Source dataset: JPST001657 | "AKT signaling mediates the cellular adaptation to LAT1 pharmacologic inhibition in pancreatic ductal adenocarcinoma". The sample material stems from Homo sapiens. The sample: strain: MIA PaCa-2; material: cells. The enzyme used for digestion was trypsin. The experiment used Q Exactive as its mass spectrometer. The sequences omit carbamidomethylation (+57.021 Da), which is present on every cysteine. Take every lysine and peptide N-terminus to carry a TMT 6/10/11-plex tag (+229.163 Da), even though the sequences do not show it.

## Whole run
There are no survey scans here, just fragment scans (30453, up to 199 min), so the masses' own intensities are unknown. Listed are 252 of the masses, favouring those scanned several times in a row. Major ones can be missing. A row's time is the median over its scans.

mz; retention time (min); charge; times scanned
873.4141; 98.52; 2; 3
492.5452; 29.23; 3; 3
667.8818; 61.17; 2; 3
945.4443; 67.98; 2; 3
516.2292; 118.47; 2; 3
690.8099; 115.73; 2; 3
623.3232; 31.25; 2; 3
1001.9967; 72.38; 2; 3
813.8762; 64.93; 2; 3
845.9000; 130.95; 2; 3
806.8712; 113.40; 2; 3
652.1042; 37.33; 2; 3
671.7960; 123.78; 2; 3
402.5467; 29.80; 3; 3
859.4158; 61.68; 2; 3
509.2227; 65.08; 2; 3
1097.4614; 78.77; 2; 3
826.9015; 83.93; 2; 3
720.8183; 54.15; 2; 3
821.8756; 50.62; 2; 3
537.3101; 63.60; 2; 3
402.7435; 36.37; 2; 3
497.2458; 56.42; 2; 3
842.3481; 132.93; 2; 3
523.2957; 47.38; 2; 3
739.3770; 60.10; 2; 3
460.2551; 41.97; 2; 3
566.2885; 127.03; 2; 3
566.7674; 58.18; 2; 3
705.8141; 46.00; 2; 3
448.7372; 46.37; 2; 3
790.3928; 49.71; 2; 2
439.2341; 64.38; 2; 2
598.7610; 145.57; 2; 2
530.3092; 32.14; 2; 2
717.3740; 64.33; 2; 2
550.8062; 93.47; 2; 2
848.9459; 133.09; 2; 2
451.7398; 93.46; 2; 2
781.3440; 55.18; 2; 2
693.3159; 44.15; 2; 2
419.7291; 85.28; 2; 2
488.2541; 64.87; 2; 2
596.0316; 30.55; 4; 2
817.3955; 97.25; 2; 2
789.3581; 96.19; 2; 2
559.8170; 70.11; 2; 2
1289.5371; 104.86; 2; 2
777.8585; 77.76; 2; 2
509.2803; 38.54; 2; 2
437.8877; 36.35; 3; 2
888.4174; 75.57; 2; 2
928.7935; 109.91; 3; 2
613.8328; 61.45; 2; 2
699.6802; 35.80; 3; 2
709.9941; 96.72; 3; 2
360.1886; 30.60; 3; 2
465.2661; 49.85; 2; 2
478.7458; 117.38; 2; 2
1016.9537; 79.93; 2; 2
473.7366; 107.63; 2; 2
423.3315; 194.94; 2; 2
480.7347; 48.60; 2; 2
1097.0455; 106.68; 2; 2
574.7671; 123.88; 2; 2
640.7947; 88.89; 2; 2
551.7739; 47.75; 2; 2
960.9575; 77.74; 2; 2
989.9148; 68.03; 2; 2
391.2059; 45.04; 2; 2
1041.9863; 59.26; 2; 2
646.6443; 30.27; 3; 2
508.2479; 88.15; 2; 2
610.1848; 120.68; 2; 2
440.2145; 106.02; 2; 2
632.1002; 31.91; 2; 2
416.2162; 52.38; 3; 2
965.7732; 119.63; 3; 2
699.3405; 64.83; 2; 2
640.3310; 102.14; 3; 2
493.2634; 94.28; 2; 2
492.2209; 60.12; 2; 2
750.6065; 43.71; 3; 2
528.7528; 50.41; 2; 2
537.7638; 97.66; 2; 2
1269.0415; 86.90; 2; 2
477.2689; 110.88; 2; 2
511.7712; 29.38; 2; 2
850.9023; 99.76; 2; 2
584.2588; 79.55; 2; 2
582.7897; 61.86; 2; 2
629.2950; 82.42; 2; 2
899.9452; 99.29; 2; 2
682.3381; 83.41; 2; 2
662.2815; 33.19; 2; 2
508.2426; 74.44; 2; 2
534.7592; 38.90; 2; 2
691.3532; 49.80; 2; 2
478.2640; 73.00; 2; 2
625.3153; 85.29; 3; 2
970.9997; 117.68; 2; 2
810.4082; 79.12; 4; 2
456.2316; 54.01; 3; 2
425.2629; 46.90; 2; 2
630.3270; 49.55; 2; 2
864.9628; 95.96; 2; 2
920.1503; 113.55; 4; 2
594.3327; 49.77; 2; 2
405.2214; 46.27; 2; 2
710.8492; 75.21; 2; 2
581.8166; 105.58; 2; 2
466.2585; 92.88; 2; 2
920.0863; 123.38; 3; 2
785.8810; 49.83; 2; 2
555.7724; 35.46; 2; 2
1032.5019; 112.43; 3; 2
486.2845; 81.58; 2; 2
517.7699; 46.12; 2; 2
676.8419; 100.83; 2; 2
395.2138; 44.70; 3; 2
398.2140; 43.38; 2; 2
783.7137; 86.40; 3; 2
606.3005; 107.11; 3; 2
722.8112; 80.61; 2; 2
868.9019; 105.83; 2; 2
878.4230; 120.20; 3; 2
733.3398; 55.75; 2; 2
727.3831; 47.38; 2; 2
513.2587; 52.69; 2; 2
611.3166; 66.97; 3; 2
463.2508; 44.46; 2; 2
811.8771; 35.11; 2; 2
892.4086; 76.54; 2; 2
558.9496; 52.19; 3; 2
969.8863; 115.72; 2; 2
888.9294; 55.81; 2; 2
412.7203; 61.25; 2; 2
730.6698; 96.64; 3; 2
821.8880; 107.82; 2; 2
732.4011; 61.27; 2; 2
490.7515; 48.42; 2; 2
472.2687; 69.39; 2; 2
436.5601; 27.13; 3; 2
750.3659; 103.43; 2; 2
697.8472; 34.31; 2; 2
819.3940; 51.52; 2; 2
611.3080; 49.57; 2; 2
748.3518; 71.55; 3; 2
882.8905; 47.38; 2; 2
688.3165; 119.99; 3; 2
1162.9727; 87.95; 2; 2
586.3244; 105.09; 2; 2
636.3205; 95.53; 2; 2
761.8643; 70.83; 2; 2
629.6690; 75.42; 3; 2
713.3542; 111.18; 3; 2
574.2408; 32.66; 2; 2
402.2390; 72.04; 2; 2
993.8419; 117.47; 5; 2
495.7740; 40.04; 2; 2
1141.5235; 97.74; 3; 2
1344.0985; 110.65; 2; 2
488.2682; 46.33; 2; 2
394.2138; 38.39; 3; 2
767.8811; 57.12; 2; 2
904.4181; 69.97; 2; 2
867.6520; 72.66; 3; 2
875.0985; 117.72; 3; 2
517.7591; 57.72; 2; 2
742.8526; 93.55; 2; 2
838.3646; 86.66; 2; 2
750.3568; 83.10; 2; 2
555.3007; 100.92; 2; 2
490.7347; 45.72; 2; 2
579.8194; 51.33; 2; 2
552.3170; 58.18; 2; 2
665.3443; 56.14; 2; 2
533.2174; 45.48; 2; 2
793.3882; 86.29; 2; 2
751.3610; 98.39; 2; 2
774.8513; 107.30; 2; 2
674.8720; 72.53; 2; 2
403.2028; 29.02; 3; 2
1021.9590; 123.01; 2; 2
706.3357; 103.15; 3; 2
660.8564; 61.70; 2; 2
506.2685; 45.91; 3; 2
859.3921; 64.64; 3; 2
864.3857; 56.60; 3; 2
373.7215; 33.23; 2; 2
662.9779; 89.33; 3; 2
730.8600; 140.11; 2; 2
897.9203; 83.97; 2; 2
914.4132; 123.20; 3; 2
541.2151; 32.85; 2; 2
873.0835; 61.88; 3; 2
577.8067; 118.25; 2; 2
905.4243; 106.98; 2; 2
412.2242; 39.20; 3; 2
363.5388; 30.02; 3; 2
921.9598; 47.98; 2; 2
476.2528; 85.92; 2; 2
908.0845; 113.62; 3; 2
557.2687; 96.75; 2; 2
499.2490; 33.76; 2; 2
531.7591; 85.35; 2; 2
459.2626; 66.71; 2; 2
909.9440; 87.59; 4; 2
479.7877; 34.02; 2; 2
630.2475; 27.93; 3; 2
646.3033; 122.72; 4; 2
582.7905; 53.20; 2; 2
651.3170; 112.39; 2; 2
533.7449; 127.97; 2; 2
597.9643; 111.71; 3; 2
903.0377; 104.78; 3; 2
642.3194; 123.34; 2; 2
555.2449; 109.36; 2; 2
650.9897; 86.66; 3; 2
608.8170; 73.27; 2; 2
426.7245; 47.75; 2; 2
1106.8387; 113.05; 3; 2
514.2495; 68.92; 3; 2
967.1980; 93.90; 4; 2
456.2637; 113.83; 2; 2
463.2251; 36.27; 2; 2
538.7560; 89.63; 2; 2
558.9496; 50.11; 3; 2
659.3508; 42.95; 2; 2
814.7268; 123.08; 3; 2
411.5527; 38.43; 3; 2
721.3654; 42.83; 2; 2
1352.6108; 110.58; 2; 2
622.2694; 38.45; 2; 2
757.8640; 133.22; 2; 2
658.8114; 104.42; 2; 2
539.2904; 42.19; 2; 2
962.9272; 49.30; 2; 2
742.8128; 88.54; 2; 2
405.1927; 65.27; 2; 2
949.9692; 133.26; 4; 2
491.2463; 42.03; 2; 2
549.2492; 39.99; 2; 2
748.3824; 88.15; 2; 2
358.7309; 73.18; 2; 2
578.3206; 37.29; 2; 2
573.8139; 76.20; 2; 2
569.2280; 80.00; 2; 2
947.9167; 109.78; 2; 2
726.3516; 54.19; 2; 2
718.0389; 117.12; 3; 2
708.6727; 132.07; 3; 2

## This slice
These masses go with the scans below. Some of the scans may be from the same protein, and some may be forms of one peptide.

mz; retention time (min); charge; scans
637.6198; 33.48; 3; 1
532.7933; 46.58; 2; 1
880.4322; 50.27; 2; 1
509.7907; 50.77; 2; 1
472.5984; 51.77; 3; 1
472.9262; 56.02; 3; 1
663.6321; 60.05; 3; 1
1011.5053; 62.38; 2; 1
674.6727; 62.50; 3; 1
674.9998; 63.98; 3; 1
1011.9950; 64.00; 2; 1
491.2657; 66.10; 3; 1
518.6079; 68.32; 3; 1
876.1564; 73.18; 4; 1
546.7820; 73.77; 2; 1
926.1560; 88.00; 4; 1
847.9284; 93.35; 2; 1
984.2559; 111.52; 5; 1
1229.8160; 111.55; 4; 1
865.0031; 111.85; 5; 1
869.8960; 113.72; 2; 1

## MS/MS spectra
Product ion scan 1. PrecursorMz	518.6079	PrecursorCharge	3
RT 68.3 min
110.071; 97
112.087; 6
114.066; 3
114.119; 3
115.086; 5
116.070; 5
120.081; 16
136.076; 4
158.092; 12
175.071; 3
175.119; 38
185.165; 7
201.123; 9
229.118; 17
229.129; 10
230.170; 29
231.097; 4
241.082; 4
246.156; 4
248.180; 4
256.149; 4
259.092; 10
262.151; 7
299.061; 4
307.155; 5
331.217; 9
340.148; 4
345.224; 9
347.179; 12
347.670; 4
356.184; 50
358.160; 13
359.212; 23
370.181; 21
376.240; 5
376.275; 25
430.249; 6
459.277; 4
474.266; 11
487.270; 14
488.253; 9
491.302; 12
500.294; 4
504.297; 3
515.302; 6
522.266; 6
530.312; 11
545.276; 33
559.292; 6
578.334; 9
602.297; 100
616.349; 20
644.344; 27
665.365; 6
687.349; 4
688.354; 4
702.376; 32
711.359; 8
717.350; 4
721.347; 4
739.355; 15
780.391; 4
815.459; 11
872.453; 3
Likeliest peptide: EQDHLVEEVAR
Assignment confidence: almost certain, 99%
Protein: HAUS augmin-like complex subunit 6 (HAUS6, Q7Z4H7)
Explained peaks: y1+ = 175.119; y2+ = 246.156; y3+ = 345.224; y4+ = 474.266; y6+ = 702.376; y7+ = 815.459; b1+ = 359.212; b2+ = 487.270; b3+ = 602.297; b4+ = 739.355; b4++ = 370.181; y1-NH3+ = 158.092; y2-NH3+ = 229.129; b4-H2O+ = 721.347; a1+ = 331.217; a2+ = 459.277; a4+ = 711.359; VE-CO internal = 201.123; VE internal = 229.118; EE-CO internal = 231.097; EE-H2O internal = 241.082; EE internal = 259.092; VEE-H2O internal = 340.148; VEE internal = 358.160; imm(H) = 110.071; imm(R-NH3) = 112.087; cleaved tag = 230.170

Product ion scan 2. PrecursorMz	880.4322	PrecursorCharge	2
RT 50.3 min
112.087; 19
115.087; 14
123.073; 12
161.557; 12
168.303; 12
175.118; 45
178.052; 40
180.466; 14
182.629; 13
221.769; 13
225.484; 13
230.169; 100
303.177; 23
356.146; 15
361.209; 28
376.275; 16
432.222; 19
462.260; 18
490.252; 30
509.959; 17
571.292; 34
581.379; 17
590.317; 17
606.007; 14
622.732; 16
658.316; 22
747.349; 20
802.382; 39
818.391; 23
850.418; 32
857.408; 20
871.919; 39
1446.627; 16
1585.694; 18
Likeliest peptide: MEGAEAQRPEEAGR
Assignment confidence: almost certain, 99%
Protein: Pentraxin-related protein PTX3 (PTX3, P26022)
Explained peaks: y1+ = 175.118; y3+ = 303.177; y4+ = 432.222; y6+ = 658.316; b1+ = 361.209; b2+ = 490.252; b5+ = 747.349; b6+ = 818.391; a2+ = 462.260; parent-NH3++ = 871.919; PEE internal = 356.146; imm(R-NH3) = 112.087; cleaved tag = 230.169

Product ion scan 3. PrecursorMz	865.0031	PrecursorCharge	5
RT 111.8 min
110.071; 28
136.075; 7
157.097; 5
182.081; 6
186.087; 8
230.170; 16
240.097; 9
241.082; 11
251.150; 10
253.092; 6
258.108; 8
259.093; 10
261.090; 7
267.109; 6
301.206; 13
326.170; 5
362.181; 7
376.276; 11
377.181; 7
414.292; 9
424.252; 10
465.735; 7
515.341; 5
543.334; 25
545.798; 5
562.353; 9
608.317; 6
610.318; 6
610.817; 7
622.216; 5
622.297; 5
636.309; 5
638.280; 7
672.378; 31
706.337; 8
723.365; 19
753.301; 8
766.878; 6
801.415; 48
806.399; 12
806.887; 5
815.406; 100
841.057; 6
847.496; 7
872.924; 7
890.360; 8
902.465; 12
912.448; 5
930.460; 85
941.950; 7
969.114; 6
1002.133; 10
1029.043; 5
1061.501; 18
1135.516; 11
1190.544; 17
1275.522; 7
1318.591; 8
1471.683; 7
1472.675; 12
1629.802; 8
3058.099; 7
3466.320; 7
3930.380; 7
Likeliest peptide: ALEEEEMEQVGQAEHLEEEHDPSPEEQDREWK
Assignment confidence: almost certain, 99%
Protein: Golgi integral membrane protein 4 (GOLIM4, O00461)
Explained peaks: y1+ = 376.276; y2+ = 562.353; y4+ = 847.496; y4++ = 424.252; y6++ = 545.798; y7++ = 610.318; y9++ = 723.365; y10++ = 766.878; y11+ = 1629.802; y11++ = 815.406; y12++ = 872.924; b1+ = 301.206; b2+ = 414.292; b3+ = 543.334; b4+ = 672.378; b5+ = 801.415; b6+ = 930.460; b7+ = 1061.501; b8+ = 1190.544; b9+ = 1318.591; y11-H2O++ = 806.399; y11-NH3++ = 806.887; b6-H2O+ = 912.448; a3+ = 515.341; a6+ = 902.465; VG internal = 157.097; GQ internal = 186.087; EQ-H2O internal = 240.097; EE-H2O internal = 241.082; HL internal = 251.150; HD internal = 253.092; EQ internal = 258.108; EE internal = 259.093; EM internal = 261.090; EH internal = 267.109; imm(H) = 110.071; cleaved tag = 230.170; y7++ 13C = 610.817

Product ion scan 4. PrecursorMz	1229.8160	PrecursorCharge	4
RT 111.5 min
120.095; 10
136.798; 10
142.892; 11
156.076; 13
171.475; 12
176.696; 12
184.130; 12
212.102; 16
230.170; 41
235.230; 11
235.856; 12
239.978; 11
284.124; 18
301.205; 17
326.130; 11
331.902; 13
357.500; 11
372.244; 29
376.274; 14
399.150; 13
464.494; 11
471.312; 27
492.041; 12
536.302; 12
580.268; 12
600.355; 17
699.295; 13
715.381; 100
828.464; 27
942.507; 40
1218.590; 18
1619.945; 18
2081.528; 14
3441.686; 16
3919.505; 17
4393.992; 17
Likeliest peptide: AAVEDINPADDPNNQGEDEFEEAEQVREENLPDENEEQK with an M+2 precursor
Assignment confidence: about even, 45%
Not ruled out: another sequence or form [about even, 55%]
Protein: Golgi integral membrane protein 4 (GOLIM4, O00461), if the peptide is right
Explained peaks: y1+ = 376.274; b1+ = 301.205; b2+ = 372.244; b3+ = 471.312; b4+ = 600.355; b5+ = 715.381; b6+ = 828.464; b7+ = 942.507; NP internal = 212.102; PAD internal = 284.124; PADD internal = 399.150; cleaved tag = 230.170

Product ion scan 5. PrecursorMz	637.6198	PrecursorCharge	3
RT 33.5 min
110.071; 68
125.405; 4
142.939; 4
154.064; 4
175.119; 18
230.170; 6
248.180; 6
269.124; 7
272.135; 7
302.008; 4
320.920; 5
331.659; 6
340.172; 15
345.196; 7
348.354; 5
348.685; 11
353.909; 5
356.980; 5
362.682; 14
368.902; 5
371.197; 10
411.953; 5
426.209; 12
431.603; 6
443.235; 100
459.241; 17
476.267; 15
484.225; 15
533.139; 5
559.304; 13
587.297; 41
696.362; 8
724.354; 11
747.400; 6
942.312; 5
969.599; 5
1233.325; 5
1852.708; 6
Likeliest peptide: DNQHQDEAEGDPGNR
Assignment confidence: almost certain, 99%
Protein: Golgi integral membrane protein 4 (GOLIM4, O00461)
Explained peaks: y1+ = 175.119; y4+ = 443.235; b1+ = 345.196; b2+ = 459.241; b3+ = 587.297; b4+ = 724.354; b4++ = 362.682; b6++ = 484.225; y2-NH3+ = 272.135; y4-NH3+ = 426.209; a3+ = 559.304; a4+ = 696.362; PGN internal = 269.124; imm(H) = 110.071; cleaved tag = 230.170

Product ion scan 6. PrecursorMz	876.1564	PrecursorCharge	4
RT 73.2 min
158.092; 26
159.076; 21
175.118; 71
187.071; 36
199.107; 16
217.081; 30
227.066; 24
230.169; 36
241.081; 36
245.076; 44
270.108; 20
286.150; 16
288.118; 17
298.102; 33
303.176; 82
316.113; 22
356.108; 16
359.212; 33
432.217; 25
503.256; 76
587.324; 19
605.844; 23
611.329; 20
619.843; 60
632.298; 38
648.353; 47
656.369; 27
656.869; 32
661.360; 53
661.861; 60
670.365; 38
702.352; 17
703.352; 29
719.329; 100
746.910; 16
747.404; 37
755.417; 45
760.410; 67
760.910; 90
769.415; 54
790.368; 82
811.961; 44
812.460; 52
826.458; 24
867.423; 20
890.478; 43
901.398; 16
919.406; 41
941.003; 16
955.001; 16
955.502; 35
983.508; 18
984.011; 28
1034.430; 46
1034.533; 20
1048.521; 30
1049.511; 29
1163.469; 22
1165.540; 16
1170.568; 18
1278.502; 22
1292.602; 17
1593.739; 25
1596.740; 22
Likeliest peptide: RRPGASPTGETPTIEEGEEDEDEASEAEGAR
Assignment confidence: almost certain, 99%
Protein: Anion exchange protein 2 (SLC4A2, P04920)
Explained peaks: y1+ = 175.118; y3+ = 303.176; y4+ = 432.217; y5+ = 503.256; y6+ = 632.298; y7+ = 719.329; y8+ = 790.368; y9+ = 919.406; y10+ = 1034.430; y11+ = 1163.469; y12+ = 1278.502; b10++ = 619.843; b11++ = 670.365; b13++ = 769.415; b15++ = 890.478; b16++ = 955.001; b17++ = 983.508; y1-NH3+ = 158.092; y3-NH3+ = 286.150; y9-H2O+ = 901.398; b10-NH3++ = 611.329; b11-H2O++ = 661.360; b13-H2O++ = 760.410; AS internal = 159.076; GE internal = 187.071; PT internal = 199.107; SE internal = 217.081; ED-H2O internal = 227.066; ED internal = 245.076; TGE-H2O internal = 270.108; TGE internal = 288.118; EEG-H2O internal = 298.102; EEG internal = 316.113; cleaved tag = 230.169; b11-H2O++ 13C = 661.861; b13-H2O++ 13C = 760.910; b16++ 13C = 955.502; b17++ 13C = 984.011

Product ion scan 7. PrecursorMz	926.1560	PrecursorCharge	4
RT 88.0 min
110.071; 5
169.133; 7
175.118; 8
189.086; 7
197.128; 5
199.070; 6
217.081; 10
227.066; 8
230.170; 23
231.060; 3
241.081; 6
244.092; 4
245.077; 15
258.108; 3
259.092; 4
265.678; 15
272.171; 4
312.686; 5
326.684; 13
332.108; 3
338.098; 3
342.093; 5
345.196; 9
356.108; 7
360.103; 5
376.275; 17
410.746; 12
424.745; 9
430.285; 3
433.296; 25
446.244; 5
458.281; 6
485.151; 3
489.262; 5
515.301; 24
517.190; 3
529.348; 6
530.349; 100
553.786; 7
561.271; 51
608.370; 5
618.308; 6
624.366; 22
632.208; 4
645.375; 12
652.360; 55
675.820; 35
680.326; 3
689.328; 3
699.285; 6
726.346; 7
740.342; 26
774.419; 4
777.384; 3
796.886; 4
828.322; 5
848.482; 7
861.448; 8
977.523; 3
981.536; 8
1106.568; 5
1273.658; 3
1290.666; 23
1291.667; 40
Likeliest peptide: DLGHPVEEEDELESGDQEDEDDESEDPGK
Assignment confidence: almost certain, 99%
Protein: General vesicular transport factor p115 (USO1, O60763)
Explained peaks: y1+ = 376.275; y2+ = 433.296; y3+ = 530.349; y3++ = 265.678; y4+ = 645.375; y5+ = 774.419; y6+ = 861.448; b1+ = 345.196; b2+ = 458.281; b3+ = 515.301; b4+ = 652.360; b4++ = 326.684; b6+ = 848.482; b6++ = 424.745; b7+ = 977.523; b7++ = 489.262; b8+ = 1106.568; b8++ = 553.786; b9++ = 618.308; b10++ = 675.820; b11++ = 740.342; b12++ = 796.886; a2+ = 430.285; a4+ = 624.366; PV-CO internal = 169.133; ES-CO internal = 189.086; PV internal = 197.128; ES-H2O internal = 199.070; ES internal = 217.081; ED-H2O internal = 227.066; DD internal = 231.060; EE-H2O internal = 241.081; DQ internal = 244.092; ED internal = 245.077; QE internal = 258.108; EE internal = 259.092; DES internal = 332.108; DED-H2O internal = 342.093; DED internal = 360.103; PVEEED internal = 699.285; imm(H) = 110.071; cleaved tag = 230.170

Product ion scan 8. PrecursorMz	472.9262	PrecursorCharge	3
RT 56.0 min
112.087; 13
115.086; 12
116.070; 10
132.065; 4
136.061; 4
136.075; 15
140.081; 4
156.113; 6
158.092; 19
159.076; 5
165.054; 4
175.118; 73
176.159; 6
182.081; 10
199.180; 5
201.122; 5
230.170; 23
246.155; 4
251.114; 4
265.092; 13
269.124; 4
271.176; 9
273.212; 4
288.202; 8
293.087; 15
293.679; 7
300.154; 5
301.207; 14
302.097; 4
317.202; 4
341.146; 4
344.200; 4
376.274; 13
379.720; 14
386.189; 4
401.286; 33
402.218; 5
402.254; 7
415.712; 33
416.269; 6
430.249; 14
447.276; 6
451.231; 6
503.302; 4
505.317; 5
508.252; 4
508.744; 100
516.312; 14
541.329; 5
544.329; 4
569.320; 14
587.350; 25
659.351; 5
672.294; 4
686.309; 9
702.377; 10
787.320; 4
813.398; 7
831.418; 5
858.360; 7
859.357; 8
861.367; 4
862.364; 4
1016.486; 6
Likeliest peptide: AEREN[Deamidated]ADIIR
Assignment confidence: almost certain, 99%
Protein: ATPase family AAA domain-containing protein 3A (ATAD3A, Q9NVI7) (or a close relative)
Explained peaks: y1+ = 175.118; y2+ = 288.202; y3+ = 401.286; y4+ = 516.312; y5+ = 587.350; y6+ = 702.377; y7+ = 831.418; b1+ = 301.207; b2+ = 430.249; b3++ = 293.679; b5++ = 415.712; b6++ = 451.231; b7+ = 1016.486; b7++ = 508.744; y1-NH3+ = 158.092; y2-NH3+ = 271.176; b3-NH3+ = 569.320; b5-NH3+ = 813.398; a1+ = 273.212; a2+ = 402.254; ADI internal = 300.154; N[Deamidated]AD internal = 302.097; imm(R-NH3) = 112.087; cleaved tag = 230.170

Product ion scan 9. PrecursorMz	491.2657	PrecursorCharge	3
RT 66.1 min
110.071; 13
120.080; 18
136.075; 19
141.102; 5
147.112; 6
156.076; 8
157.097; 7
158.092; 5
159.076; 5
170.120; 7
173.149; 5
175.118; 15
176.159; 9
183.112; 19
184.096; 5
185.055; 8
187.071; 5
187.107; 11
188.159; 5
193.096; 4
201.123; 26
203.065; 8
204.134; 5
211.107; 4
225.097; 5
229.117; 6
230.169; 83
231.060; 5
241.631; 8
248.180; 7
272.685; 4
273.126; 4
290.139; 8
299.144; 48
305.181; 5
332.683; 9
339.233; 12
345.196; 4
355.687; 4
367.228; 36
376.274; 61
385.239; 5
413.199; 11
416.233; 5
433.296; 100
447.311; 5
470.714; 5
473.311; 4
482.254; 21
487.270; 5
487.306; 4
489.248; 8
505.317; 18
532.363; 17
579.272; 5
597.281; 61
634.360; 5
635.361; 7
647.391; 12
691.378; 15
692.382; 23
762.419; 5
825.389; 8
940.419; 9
Likeliest peptide: HN[Deamidated]DLDDVGK
Assignment confidence: almost certain, 99%
Protein: Alanine--tRNA ligase, cytoplasmic (AARS1, P49588)
Explained peaks: y1+ = 376.274; y2+ = 433.296; y3+ = 532.363; y4+ = 647.391; y5+ = 762.419; b1+ = 367.228; b2+ = 482.254; b2++ = 241.631; b3+ = 597.281; b3++ = 299.144; b4++ = 355.687; b5+ = 825.389; b5++ = 413.199; b6+ = 940.419; b6++ = 470.714; b3-H2O+ = 579.272; b3-H2O++ = 290.139; a1+ = 339.233; VG internal = 157.097; DL-CO internal = 201.123; N[Deamidated]D-CO internal = 203.065; DL internal = 229.117; N[Deamidated]D internal = 231.060; imm(H) = 110.071; cleaved tag = 230.169

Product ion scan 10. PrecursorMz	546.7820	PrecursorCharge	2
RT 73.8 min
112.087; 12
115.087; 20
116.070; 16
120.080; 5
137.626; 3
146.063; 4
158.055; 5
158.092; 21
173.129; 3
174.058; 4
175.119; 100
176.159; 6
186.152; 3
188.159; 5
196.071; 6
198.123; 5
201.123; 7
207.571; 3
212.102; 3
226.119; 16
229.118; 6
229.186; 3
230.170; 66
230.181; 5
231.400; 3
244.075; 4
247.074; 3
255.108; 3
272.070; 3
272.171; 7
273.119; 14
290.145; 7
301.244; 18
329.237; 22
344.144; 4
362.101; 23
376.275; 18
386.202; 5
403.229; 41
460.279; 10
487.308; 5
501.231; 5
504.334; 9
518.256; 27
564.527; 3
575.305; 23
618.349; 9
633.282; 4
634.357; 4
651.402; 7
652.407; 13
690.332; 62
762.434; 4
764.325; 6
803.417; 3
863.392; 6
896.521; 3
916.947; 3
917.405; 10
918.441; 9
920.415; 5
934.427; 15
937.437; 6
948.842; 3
Likeliest peptide: VMDDLDR
Assignment confidence: almost certain, 99%
Protein: Alanine--tRNA ligase, cytoplasmic (AARS1, P49588)
Explained peaks: y1+ = 175.119; y2+ = 290.145; y3+ = 403.229; y4+ = 518.256; y5+ = 633.282; y6+ = 764.325; b1+ = 329.237; b2+ = 460.279; b3+ = 575.305; b4+ = 690.332; b5+ = 803.417; b6+ = 918.441; y1-NH3+ = 158.092; y2-NH3+ = 273.119; y3-NH3+ = 386.202; y4-NH3+ = 501.231; a1+ = 301.244; DL-CO internal = 201.123; DL internal = 229.118; MD internal = 247.074; DDL internal = 344.144; MDD internal = 362.101; imm(R-NH3) = 112.087; cleaved tag = 230.170

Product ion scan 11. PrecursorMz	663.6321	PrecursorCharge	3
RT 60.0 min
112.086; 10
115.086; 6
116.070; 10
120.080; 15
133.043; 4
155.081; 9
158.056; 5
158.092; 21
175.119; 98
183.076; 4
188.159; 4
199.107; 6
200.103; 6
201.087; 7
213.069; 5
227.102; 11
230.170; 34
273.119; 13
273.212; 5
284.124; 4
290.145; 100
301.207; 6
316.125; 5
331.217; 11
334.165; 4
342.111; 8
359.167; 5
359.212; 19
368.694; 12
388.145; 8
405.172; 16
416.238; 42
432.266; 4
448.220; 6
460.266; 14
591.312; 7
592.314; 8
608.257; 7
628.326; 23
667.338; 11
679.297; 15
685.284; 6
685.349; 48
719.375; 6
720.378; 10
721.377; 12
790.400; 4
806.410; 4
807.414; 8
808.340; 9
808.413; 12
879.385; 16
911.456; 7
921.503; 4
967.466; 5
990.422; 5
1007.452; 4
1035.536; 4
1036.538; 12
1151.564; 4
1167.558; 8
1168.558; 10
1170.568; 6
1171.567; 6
Likeliest peptide: ADPDGPEAQAEACSGER
Assignment confidence: almost certain, 99%
Protein: H/ACA ribonucleoprotein complex subunit 2 (NHP2, Q9NX24)
Explained peaks: y1+ = 175.119; y4+ = 448.220; y5+ = 608.257; y6+ = 679.297; y7+ = 808.340; y8+ = 879.385; y9+ = 1007.452; b1+ = 301.207; b2+ = 416.238; b4+ = 628.326; b5+ = 685.349; b7+ = 911.456; y1-NH3+ = 158.092; y9-NH3+ = 990.422; b5-H2O+ = 667.338; a1+ = 273.212

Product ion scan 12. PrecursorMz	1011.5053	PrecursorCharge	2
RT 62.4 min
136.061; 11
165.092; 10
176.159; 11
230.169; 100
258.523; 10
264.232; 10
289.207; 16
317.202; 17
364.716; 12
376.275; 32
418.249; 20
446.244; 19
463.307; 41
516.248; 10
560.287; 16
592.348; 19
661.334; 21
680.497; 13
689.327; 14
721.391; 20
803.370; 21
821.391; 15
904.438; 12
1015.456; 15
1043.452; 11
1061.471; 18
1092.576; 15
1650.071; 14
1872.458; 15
Likeliest peptide: SENENQEQIEESK
Assignment confidence: almost certain, 99%
Protein: Protein disulfide-isomerase TMX3 (TMX3, Q96JJ7)
Explained peaks: y1+ = 376.275; y2+ = 463.307; y3+ = 592.348; y4+ = 721.391; b1+ = 317.202; b2+ = 446.244; b3+ = 560.287; b4+ = 689.327; b5+ = 803.370; b7-NH3+ = 1043.452; a1+ = 289.207; a2+ = 418.249; a4+ = 661.334; cleaved tag = 230.169

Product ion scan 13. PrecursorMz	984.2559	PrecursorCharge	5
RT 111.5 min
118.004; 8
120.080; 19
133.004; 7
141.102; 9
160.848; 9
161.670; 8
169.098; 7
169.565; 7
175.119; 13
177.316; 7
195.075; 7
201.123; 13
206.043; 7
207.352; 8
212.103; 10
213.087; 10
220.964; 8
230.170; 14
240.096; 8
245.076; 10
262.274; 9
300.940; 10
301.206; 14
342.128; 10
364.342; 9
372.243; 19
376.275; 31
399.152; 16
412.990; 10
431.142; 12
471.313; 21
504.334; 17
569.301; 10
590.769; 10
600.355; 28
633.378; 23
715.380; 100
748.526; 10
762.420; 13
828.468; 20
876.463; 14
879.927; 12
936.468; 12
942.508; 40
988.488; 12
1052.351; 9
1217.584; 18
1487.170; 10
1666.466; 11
Likeliest peptide: AAVEDINPADDPNNQGEDEFEEAEQVREENLPDENEEQK with an M+3 precursor
Assignment confidence: more likely than not, 80%
Not ruled out: another sequence or form [less likely, 20%]
Protein: Golgi integral membrane protein 4 (GOLIM4, O00461), if the peptide is right
Explained peaks: y1+ = 376.275; y2+ = 504.334; y3+ = 633.378; y4+ = 762.420; y5+ = 876.463; y8+ = 1217.584; b1+ = 301.206; b2+ = 372.243; b3+ = 471.313; b4+ = 600.355; b5+ = 715.380; b6+ = 828.468; b7+ = 942.508; PA-CO internal = 141.102; PA internal = 169.098; NP internal = 212.103; DP internal = 213.087; ED internal = 245.076; PDE internal = 342.128; PADD internal = 399.152; GEDE internal = 431.142; imm(F) = 120.080; cleaved tag = 230.170

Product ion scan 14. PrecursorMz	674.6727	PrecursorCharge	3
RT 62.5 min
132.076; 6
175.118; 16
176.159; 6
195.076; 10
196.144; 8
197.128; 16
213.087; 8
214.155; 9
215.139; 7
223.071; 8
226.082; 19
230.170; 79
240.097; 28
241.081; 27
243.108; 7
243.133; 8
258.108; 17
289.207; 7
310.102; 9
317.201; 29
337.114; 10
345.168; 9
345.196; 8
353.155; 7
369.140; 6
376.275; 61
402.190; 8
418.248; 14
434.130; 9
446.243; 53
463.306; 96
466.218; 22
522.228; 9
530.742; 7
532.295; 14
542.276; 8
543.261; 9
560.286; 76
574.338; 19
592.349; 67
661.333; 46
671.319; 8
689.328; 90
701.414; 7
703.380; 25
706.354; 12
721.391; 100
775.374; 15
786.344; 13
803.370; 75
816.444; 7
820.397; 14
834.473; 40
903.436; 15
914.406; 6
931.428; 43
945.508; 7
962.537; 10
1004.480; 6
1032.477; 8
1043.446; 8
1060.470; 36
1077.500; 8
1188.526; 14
Same neutral mass as scan 12, at another charge and at about the same time. Recurring here: scan 12's b2+, b3+, b4+, b5+, y1+, y2+, y3+ and y4+.
Likeliest peptide: SENENQEQIEESK
Assignment confidence: almost certain, 99%
Protein: Protein disulfide-isomerase TMX3 (TMX3, Q96JJ7)
Explained peaks: y1+ = 376.275; y2+ = 463.306; y3+ = 592.349; y4+ = 721.391; y5+ = 834.473; y6+ = 962.537; b1+ = 317.201; b2+ = 446.243; b3+ = 560.286; b4+ = 689.328; b5+ = 803.370; b6+ = 931.428; b7+ = 1060.470; b8+ = 1188.526; y3-H2O+ = 574.338; y4-H2O+ = 703.380; y6-NH3+ = 945.508; b3-H2O+ = 542.276; b3-NH3+ = 543.261; b4-H2O+ = 671.319; b5-NH3+ = 786.344; b6-NH3+ = 914.406; b7-NH3+ = 1043.446; a1+ = 289.207; a2+ = 418.248; a3+ = 532.295; a4+ = 661.333; a5+ = 775.374; a6+ = 903.436; a7+ = 1032.477; IE-CO internal = 215.139; QE-H2O internal = 240.097; NQ internal = 243.108; IE internal = 243.133; QE internal = 258.108; cleaved tag = 230.170

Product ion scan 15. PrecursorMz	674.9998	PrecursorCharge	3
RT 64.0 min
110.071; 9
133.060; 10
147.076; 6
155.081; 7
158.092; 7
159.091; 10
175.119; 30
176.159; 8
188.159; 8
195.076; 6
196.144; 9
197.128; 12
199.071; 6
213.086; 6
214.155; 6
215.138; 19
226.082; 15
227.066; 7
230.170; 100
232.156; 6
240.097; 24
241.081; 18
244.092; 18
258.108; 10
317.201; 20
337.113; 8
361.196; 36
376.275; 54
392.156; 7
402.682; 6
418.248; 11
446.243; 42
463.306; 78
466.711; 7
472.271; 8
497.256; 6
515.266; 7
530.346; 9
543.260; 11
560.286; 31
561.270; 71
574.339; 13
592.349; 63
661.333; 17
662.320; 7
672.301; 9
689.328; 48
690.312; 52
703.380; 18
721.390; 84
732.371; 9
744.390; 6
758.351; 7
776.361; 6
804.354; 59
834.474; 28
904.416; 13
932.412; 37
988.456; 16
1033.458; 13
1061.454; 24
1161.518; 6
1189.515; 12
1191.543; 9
Against scan 14, this peptide measures about 0.98 Da heavier. The peaks in common include scan 14's b1+, b2+, y1+, y2+, y3+, y4+ and y5+. Moved by the same mass: scan 14's b3+ to 561.270, b4+ to 690.312, b5+ to 804.354, b6+ to 932.412, b7+ to 1061.454.
Likeliest peptide: SEN[Deamidated]ENQEQIEESK
Assignment confidence: about even, 60%
Not ruled out: SENEN[Deamidated]QEQIEESK [less likely, 35%]
The peaks do not settle the modification site.
Protein: Protein disulfide-isomerase TMX3 (TMX3, Q96JJ7)
Explained peaks for the leading candidate: y1+ = 376.275; y2+ = 463.306; y2++ = 232.156; y3+ = 592.349; y4+ = 721.390; y4++ = 361.196; y5+ = 834.474; b1+ = 317.201; b2+ = 446.243; b3+ = 561.270; b4+ = 690.312; b5+ = 804.354; b6+ = 932.412; b7+ = 1061.454; b8+ = 1189.515; y3-H2O+ = 574.339; y4-H2O+ = 703.380; b3-H2O+ = 543.260; b4-H2O+ = 672.301; a2+ = 418.248; a4+ = 662.320; a5+ = 776.361; a6+ = 904.416; a7+ = 1033.458; a8+ = 1161.518; EN-H2O internal = 226.082; QE-H2O internal = 240.097; EN internal = 244.092; QE internal = 258.108; cleaved tag = 230.170

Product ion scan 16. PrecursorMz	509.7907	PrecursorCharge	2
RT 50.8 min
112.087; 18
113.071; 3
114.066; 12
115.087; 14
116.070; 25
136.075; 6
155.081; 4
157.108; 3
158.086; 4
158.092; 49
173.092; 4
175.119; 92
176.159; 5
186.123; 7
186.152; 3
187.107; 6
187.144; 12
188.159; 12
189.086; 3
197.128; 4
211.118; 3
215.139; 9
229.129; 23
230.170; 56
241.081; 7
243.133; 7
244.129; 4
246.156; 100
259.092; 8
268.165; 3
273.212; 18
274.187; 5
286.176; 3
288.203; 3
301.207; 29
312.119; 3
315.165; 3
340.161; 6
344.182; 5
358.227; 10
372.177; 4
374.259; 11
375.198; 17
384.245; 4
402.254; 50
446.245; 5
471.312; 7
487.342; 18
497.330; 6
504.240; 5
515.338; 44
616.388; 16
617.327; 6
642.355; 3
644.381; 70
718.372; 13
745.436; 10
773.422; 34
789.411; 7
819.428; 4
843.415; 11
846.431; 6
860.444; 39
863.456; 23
Likeliest peptide: ATLEEAR
Assignment confidence: almost certain, 99%
Protein: Puromycin-sensitive aminopeptidase (NPEPPS, P55786)
Explained peaks: y1+ = 175.119; y2+ = 246.156; y3+ = 375.198; y4+ = 504.240; y5+ = 617.327; y6+ = 718.372; b1+ = 301.207; b2+ = 402.254; b3+ = 515.338; b4+ = 644.381; b5+ = 773.422; y1-H2O+ = 157.108; y1-NH3+ = 158.092; y2-NH3+ = 229.129; b2-H2O+ = 384.245; b3-H2O+ = 497.330; a1+ = 273.212; a2+ = 374.259; a3+ = 487.342; a4+ = 616.388; TL-CO internal = 187.144; TL-H2O internal = 197.128; TL internal = 215.139; EE-H2O internal = 241.081; LE internal = 243.133; EE internal = 259.092; TLE internal = 344.182; LEE internal = 372.177; imm(R-NH3) = 112.087; cleaved tag = 230.170

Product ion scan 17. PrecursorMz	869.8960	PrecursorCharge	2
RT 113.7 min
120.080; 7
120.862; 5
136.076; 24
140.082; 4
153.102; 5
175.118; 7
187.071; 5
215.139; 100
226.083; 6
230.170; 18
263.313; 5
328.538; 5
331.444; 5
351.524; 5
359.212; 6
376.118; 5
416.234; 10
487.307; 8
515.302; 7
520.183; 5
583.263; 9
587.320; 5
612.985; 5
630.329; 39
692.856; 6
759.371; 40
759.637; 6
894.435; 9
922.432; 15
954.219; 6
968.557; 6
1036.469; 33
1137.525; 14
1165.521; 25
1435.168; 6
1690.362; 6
Likeliest peptide: EGVDEYNEMPMPV
Assignment confidence: almost certain, 99%
Protein: Anion exchange protein 2 (SLC4A2, P04920)
Explained peaks: y2+ = 215.139; b1+ = 359.212; b2+ = 416.234; b3+ = 515.302; b4+ = 630.329; b5+ = 759.371; b6+ = 922.432; b7+ = 1036.469; b8+ = 1165.521; a3+ = 487.307; a6+ = 894.435; a8+ = 1137.525; imm(Y) = 136.076; cleaved tag = 230.170

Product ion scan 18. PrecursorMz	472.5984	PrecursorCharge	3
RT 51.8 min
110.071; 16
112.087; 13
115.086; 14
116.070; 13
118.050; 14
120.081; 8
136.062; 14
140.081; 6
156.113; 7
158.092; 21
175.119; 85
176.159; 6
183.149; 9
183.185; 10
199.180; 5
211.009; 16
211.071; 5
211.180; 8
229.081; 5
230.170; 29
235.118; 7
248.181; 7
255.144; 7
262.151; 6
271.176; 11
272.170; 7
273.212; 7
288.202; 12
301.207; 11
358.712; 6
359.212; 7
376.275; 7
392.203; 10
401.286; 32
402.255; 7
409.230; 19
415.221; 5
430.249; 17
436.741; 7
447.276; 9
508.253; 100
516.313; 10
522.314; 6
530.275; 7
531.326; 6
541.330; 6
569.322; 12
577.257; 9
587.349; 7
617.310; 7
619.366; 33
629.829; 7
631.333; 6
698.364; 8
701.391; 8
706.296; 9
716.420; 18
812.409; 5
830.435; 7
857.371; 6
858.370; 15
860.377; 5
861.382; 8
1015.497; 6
Relative to scan 8, the neutral mass is about 0.98 Da lighter. Recurring here: scan 8's b1+, b2+, y1+, y2+, y3+, y4+ and y5+. Moved by the same mass, divided by the ion's charge: that scan's b5++ to 415.221, b7+ to 1015.497, b7++ to 508.253, y6+ to 701.391, y7+ to 830.435.
Likeliest peptide: AERENADIIR
Assignment confidence: almost certain, 99%
Protein: ATPase family AAA domain-containing protein 3A (ATAD3A, Q9NVI7) (or a close relative)
Explained peaks: y1+ = 175.119; y2+ = 288.202; y3+ = 401.286; y4+ = 516.313; y5+ = 587.349; y6+ = 701.391; y7+ = 830.435; b1+ = 301.207; b2+ = 430.249; b5++ = 415.221; b7+ = 1015.497; b7++ = 508.253; y1-NH3+ = 158.092; y2-NH3+ = 271.176; b3-NH3+ = 569.322; b4-NH3+ = 698.364; b5-NH3+ = 812.409; a1+ = 273.212; a2+ = 402.255; imm(R-NH3) = 112.087; cleaved tag = 230.170

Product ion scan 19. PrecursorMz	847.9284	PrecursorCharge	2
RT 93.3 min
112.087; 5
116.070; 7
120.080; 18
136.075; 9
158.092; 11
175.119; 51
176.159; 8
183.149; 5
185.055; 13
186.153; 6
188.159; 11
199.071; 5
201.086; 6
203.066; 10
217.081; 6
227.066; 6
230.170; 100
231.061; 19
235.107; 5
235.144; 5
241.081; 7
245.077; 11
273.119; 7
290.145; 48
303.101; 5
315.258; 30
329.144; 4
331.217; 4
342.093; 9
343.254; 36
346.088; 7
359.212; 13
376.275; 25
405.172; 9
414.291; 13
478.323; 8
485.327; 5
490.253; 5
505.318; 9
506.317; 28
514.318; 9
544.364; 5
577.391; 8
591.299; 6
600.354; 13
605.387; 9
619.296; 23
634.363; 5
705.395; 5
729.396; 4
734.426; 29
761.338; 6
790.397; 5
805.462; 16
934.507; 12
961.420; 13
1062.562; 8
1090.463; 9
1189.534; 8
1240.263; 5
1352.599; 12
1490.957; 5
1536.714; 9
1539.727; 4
Likeliest peptide: IYVEAEQVEDDR
Assignment confidence: almost certain, 99%
Protein: Puromycin-sensitive aminopeptidase (NPEPPS, P55786)
Explained peaks: y1+ = 175.119; y2+ = 290.145; y3+ = 405.172; y6+ = 761.338; y8+ = 961.420; y9+ = 1090.463; y10+ = 1189.534; y11+ = 1352.599; b1+ = 343.254; b2+ = 506.317; b3+ = 605.387; b4+ = 734.426; b5+ = 805.462; b6+ = 934.507; b7+ = 1062.562; y1-NH3+ = 158.092; y2-NH3+ = 273.119; a1+ = 315.258; a2+ = 478.323; a3+ = 577.391; EA internal = 201.086; DD-CO internal = 203.066; ED-CO internal = 217.081; ED-H2O internal = 227.066; DD internal = 231.061; ED internal = 245.077; AEQ internal = 329.144; imm(R-NH3) = 112.087; imm(Y) = 136.075; cleaved tag = 230.170

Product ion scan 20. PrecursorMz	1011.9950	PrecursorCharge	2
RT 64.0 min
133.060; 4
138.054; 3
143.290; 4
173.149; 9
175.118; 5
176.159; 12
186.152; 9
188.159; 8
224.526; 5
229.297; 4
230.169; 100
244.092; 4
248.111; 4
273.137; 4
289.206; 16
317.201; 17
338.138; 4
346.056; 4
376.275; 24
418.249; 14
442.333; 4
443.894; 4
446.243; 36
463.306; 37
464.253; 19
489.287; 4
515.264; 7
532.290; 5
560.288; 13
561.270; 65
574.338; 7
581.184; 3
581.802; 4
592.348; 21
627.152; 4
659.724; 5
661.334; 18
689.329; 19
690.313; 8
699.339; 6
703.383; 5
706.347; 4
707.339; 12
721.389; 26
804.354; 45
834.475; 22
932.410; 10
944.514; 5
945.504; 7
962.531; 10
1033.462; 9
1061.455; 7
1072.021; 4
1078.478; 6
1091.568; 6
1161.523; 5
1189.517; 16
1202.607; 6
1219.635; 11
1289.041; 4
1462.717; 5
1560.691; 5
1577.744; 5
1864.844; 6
Relative to scan 14, this peptide measures about 0.98 Da heavier. Shared peaks include scan 14's b1+, b2+, y1+, y2+, y3+, y4+, y5+ and y6+. Shifted by that mass: that scan's b3+ to 561.270, b4+ to 690.313, b5+ to 804.354, b6+ to 932.410, b7+ to 1061.455.
Likeliest peptide: SEN[Deamidated]ENQEQIEESK
Assignment confidence: more likely than not, 75%
Not ruled out: SENEN[Deamidated]QEQIEESK [less likely, 20%]
The peaks do not settle the modification site.
Protein: Protein disulfide-isomerase TMX3 (TMX3, Q96JJ7)
Explained peaks for the leading candidate: y1+ = 376.275; y2+ = 463.306; y3+ = 592.348; y4+ = 721.389; y5+ = 834.475; y6+ = 962.531; y7+ = 1091.568; y8+ = 1219.635; y10+ = 1462.717; y11+ = 1577.744; b1+ = 317.201; b2+ = 446.243; b3+ = 561.270; b4+ = 690.313; b5+ = 804.354; b6+ = 932.410; b7+ = 1061.455; b8+ = 1189.517; b11+ = 1560.691; y3-H2O+ = 574.338; y4-H2O+ = 703.383; y6-H2O+ = 944.514; y6-NH3+ = 945.504; y8-NH3+ = 1202.607; a1+ = 289.206; a2+ = 418.249; a7+ = 1033.462; a8+ = 1161.523; EN internal = 244.092; cleaved tag = 230.169

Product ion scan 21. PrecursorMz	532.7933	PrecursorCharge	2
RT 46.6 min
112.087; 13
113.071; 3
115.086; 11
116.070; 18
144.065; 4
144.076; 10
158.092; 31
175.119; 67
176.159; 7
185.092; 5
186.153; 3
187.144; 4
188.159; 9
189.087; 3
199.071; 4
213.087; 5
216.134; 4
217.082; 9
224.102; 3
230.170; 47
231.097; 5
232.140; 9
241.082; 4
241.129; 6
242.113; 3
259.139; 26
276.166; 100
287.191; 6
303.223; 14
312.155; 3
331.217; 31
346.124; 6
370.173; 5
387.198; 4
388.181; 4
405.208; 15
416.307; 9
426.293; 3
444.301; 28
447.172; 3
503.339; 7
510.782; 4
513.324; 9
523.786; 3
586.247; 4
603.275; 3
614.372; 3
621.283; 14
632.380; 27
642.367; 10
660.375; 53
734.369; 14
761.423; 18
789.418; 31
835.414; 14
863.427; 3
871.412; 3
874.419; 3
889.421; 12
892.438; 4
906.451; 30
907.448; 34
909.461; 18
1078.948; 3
Likeliest peptide: TLSEETR
Assignment confidence: almost certain, 98%
Protein: ATPase family AAA domain-containing protein 3A (ATAD3A, Q9NVI7) (or a close relative)
Explained peaks: y1+ = 175.119; y2+ = 276.166; y3+ = 405.208; y5+ = 621.283; y6+ = 734.369; b1+ = 331.217; b2+ = 444.301; b4+ = 660.375; b5+ = 789.418; y1-NH3+ = 158.092; y2-NH3+ = 259.139; y3-H2O+ = 387.198; y3-NH3+ = 388.181; y5-H2O+ = 603.275; b2-H2O+ = 426.293; b3-H2O+ = 513.324; b4-H2O+ = 642.367; a1+ = 303.223; a2+ = 416.307; a3+ = 503.339; a4+ = 632.380; a5+ = 761.423; parent-H2O++ = 523.786; SE-CO internal = 189.087; SE-H2O internal = 199.071; ET-H2O internal = 213.087; SE internal = 217.082; ET internal = 231.097; SEE internal = 346.124; SEET internal = 447.172; imm(R-NH3) = 112.087; cleaved tag = 230.170

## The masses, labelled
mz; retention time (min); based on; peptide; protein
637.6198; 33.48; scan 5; DNQHQDEAEGDPGNR; GOLIM4
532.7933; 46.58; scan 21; TLSEETR; ATAD3A (or a close relative)
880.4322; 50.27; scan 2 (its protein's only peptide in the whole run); MEGAEAQRPEEAGR; PTX3 (rests on one peptide)
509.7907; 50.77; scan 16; ATLEEAR; NPEPPS
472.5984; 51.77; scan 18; AERENADIIR; ATAD3A (or a close relative)
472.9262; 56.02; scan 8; AEREN[Deamidated]ADIIR; ATAD3A (or a close relative)
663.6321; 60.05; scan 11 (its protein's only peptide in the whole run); ADPDGPEAQAEACSGER; NHP2 (rests on one peptide)
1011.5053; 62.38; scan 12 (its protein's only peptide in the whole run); SENENQEQIEESK; TMX3 (rests on one peptide)
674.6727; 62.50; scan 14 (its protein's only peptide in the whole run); SENENQEQIEESK; TMX3 (rests on one peptide)
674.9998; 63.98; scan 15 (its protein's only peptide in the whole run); SEN[Deamidated]ENQEQIEESK (site uncertain); TMX3 (rests on one peptide)
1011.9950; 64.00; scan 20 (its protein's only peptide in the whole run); SEN[Deamidated]ENQEQIEESK (site uncertain); TMX3 (rests on one peptide)
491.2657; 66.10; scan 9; HN[Deamidated]DLDDVGK; AARS1
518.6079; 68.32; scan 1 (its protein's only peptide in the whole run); EQDHLVEEVAR; HAUS6 (rests on one peptide)
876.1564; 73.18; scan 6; RRPGASPTGETPTIEEGEEDEDEASEAEGAR; SLC4A2
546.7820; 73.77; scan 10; VMDDLDR; AARS1
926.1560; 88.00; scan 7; DLGHPVEEEDELESGDQEDEDDESEDPGK; USO1
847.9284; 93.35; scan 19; IYVEAEQVEDDR; NPEPPS
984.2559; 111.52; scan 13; AAVEDINPADDPNNQGEDEFEEAEQVREENLPDENEEQK with an M+3 precursor (uncertain); GOLIM4, if the peptide is right
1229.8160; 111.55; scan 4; AAVEDINPADDPNNQGEDEFEEAEQVREENLPDENEEQK with an M+2 precursor (only a guess); GOLIM4, if the peptide is right
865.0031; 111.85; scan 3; ALEEEEMEQVGQAEHLEEEHDPSPEEQDREWK; GOLIM4
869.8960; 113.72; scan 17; EGVDEYNEMPMPV; SLC4A2

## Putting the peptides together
- Scans 3 and 5: 2 peptides of Golgi integral membrane protein 4 (GOLIM4, O00461). These scans cover residues 342-373 and 509-523 of its 696 residues. Scans 4 and 13 may belong here too.
- Scans 6 and 17: 2 peptides of Anion exchange protein 2 (SLC4A2, P04920). These scans cover residues 108-138 and 1229-1241 of its 1241 residues.
- Scans 8, 18 and 21: 2 peptides of ATPase family AAA domain-containing protein 3A (ATAD3A, Q9NVI7). These scans cover residues 118-124 and 199-208 of its 586 residues. Each could also come from a close relative.
- Scans 9 and 10: 2 peptides of Alanine--tRNA ligase, cytoplasmic (AARS1, P49588). These scans cover residues 82-90 and 825-831 of its 968 residues.
- Scans 16 and 19: 2 peptides of Puromycin-sensitive aminopeptidase (NPEPPS, P55786). These scans cover residues 506-517 and 720-726 of its 919 residues.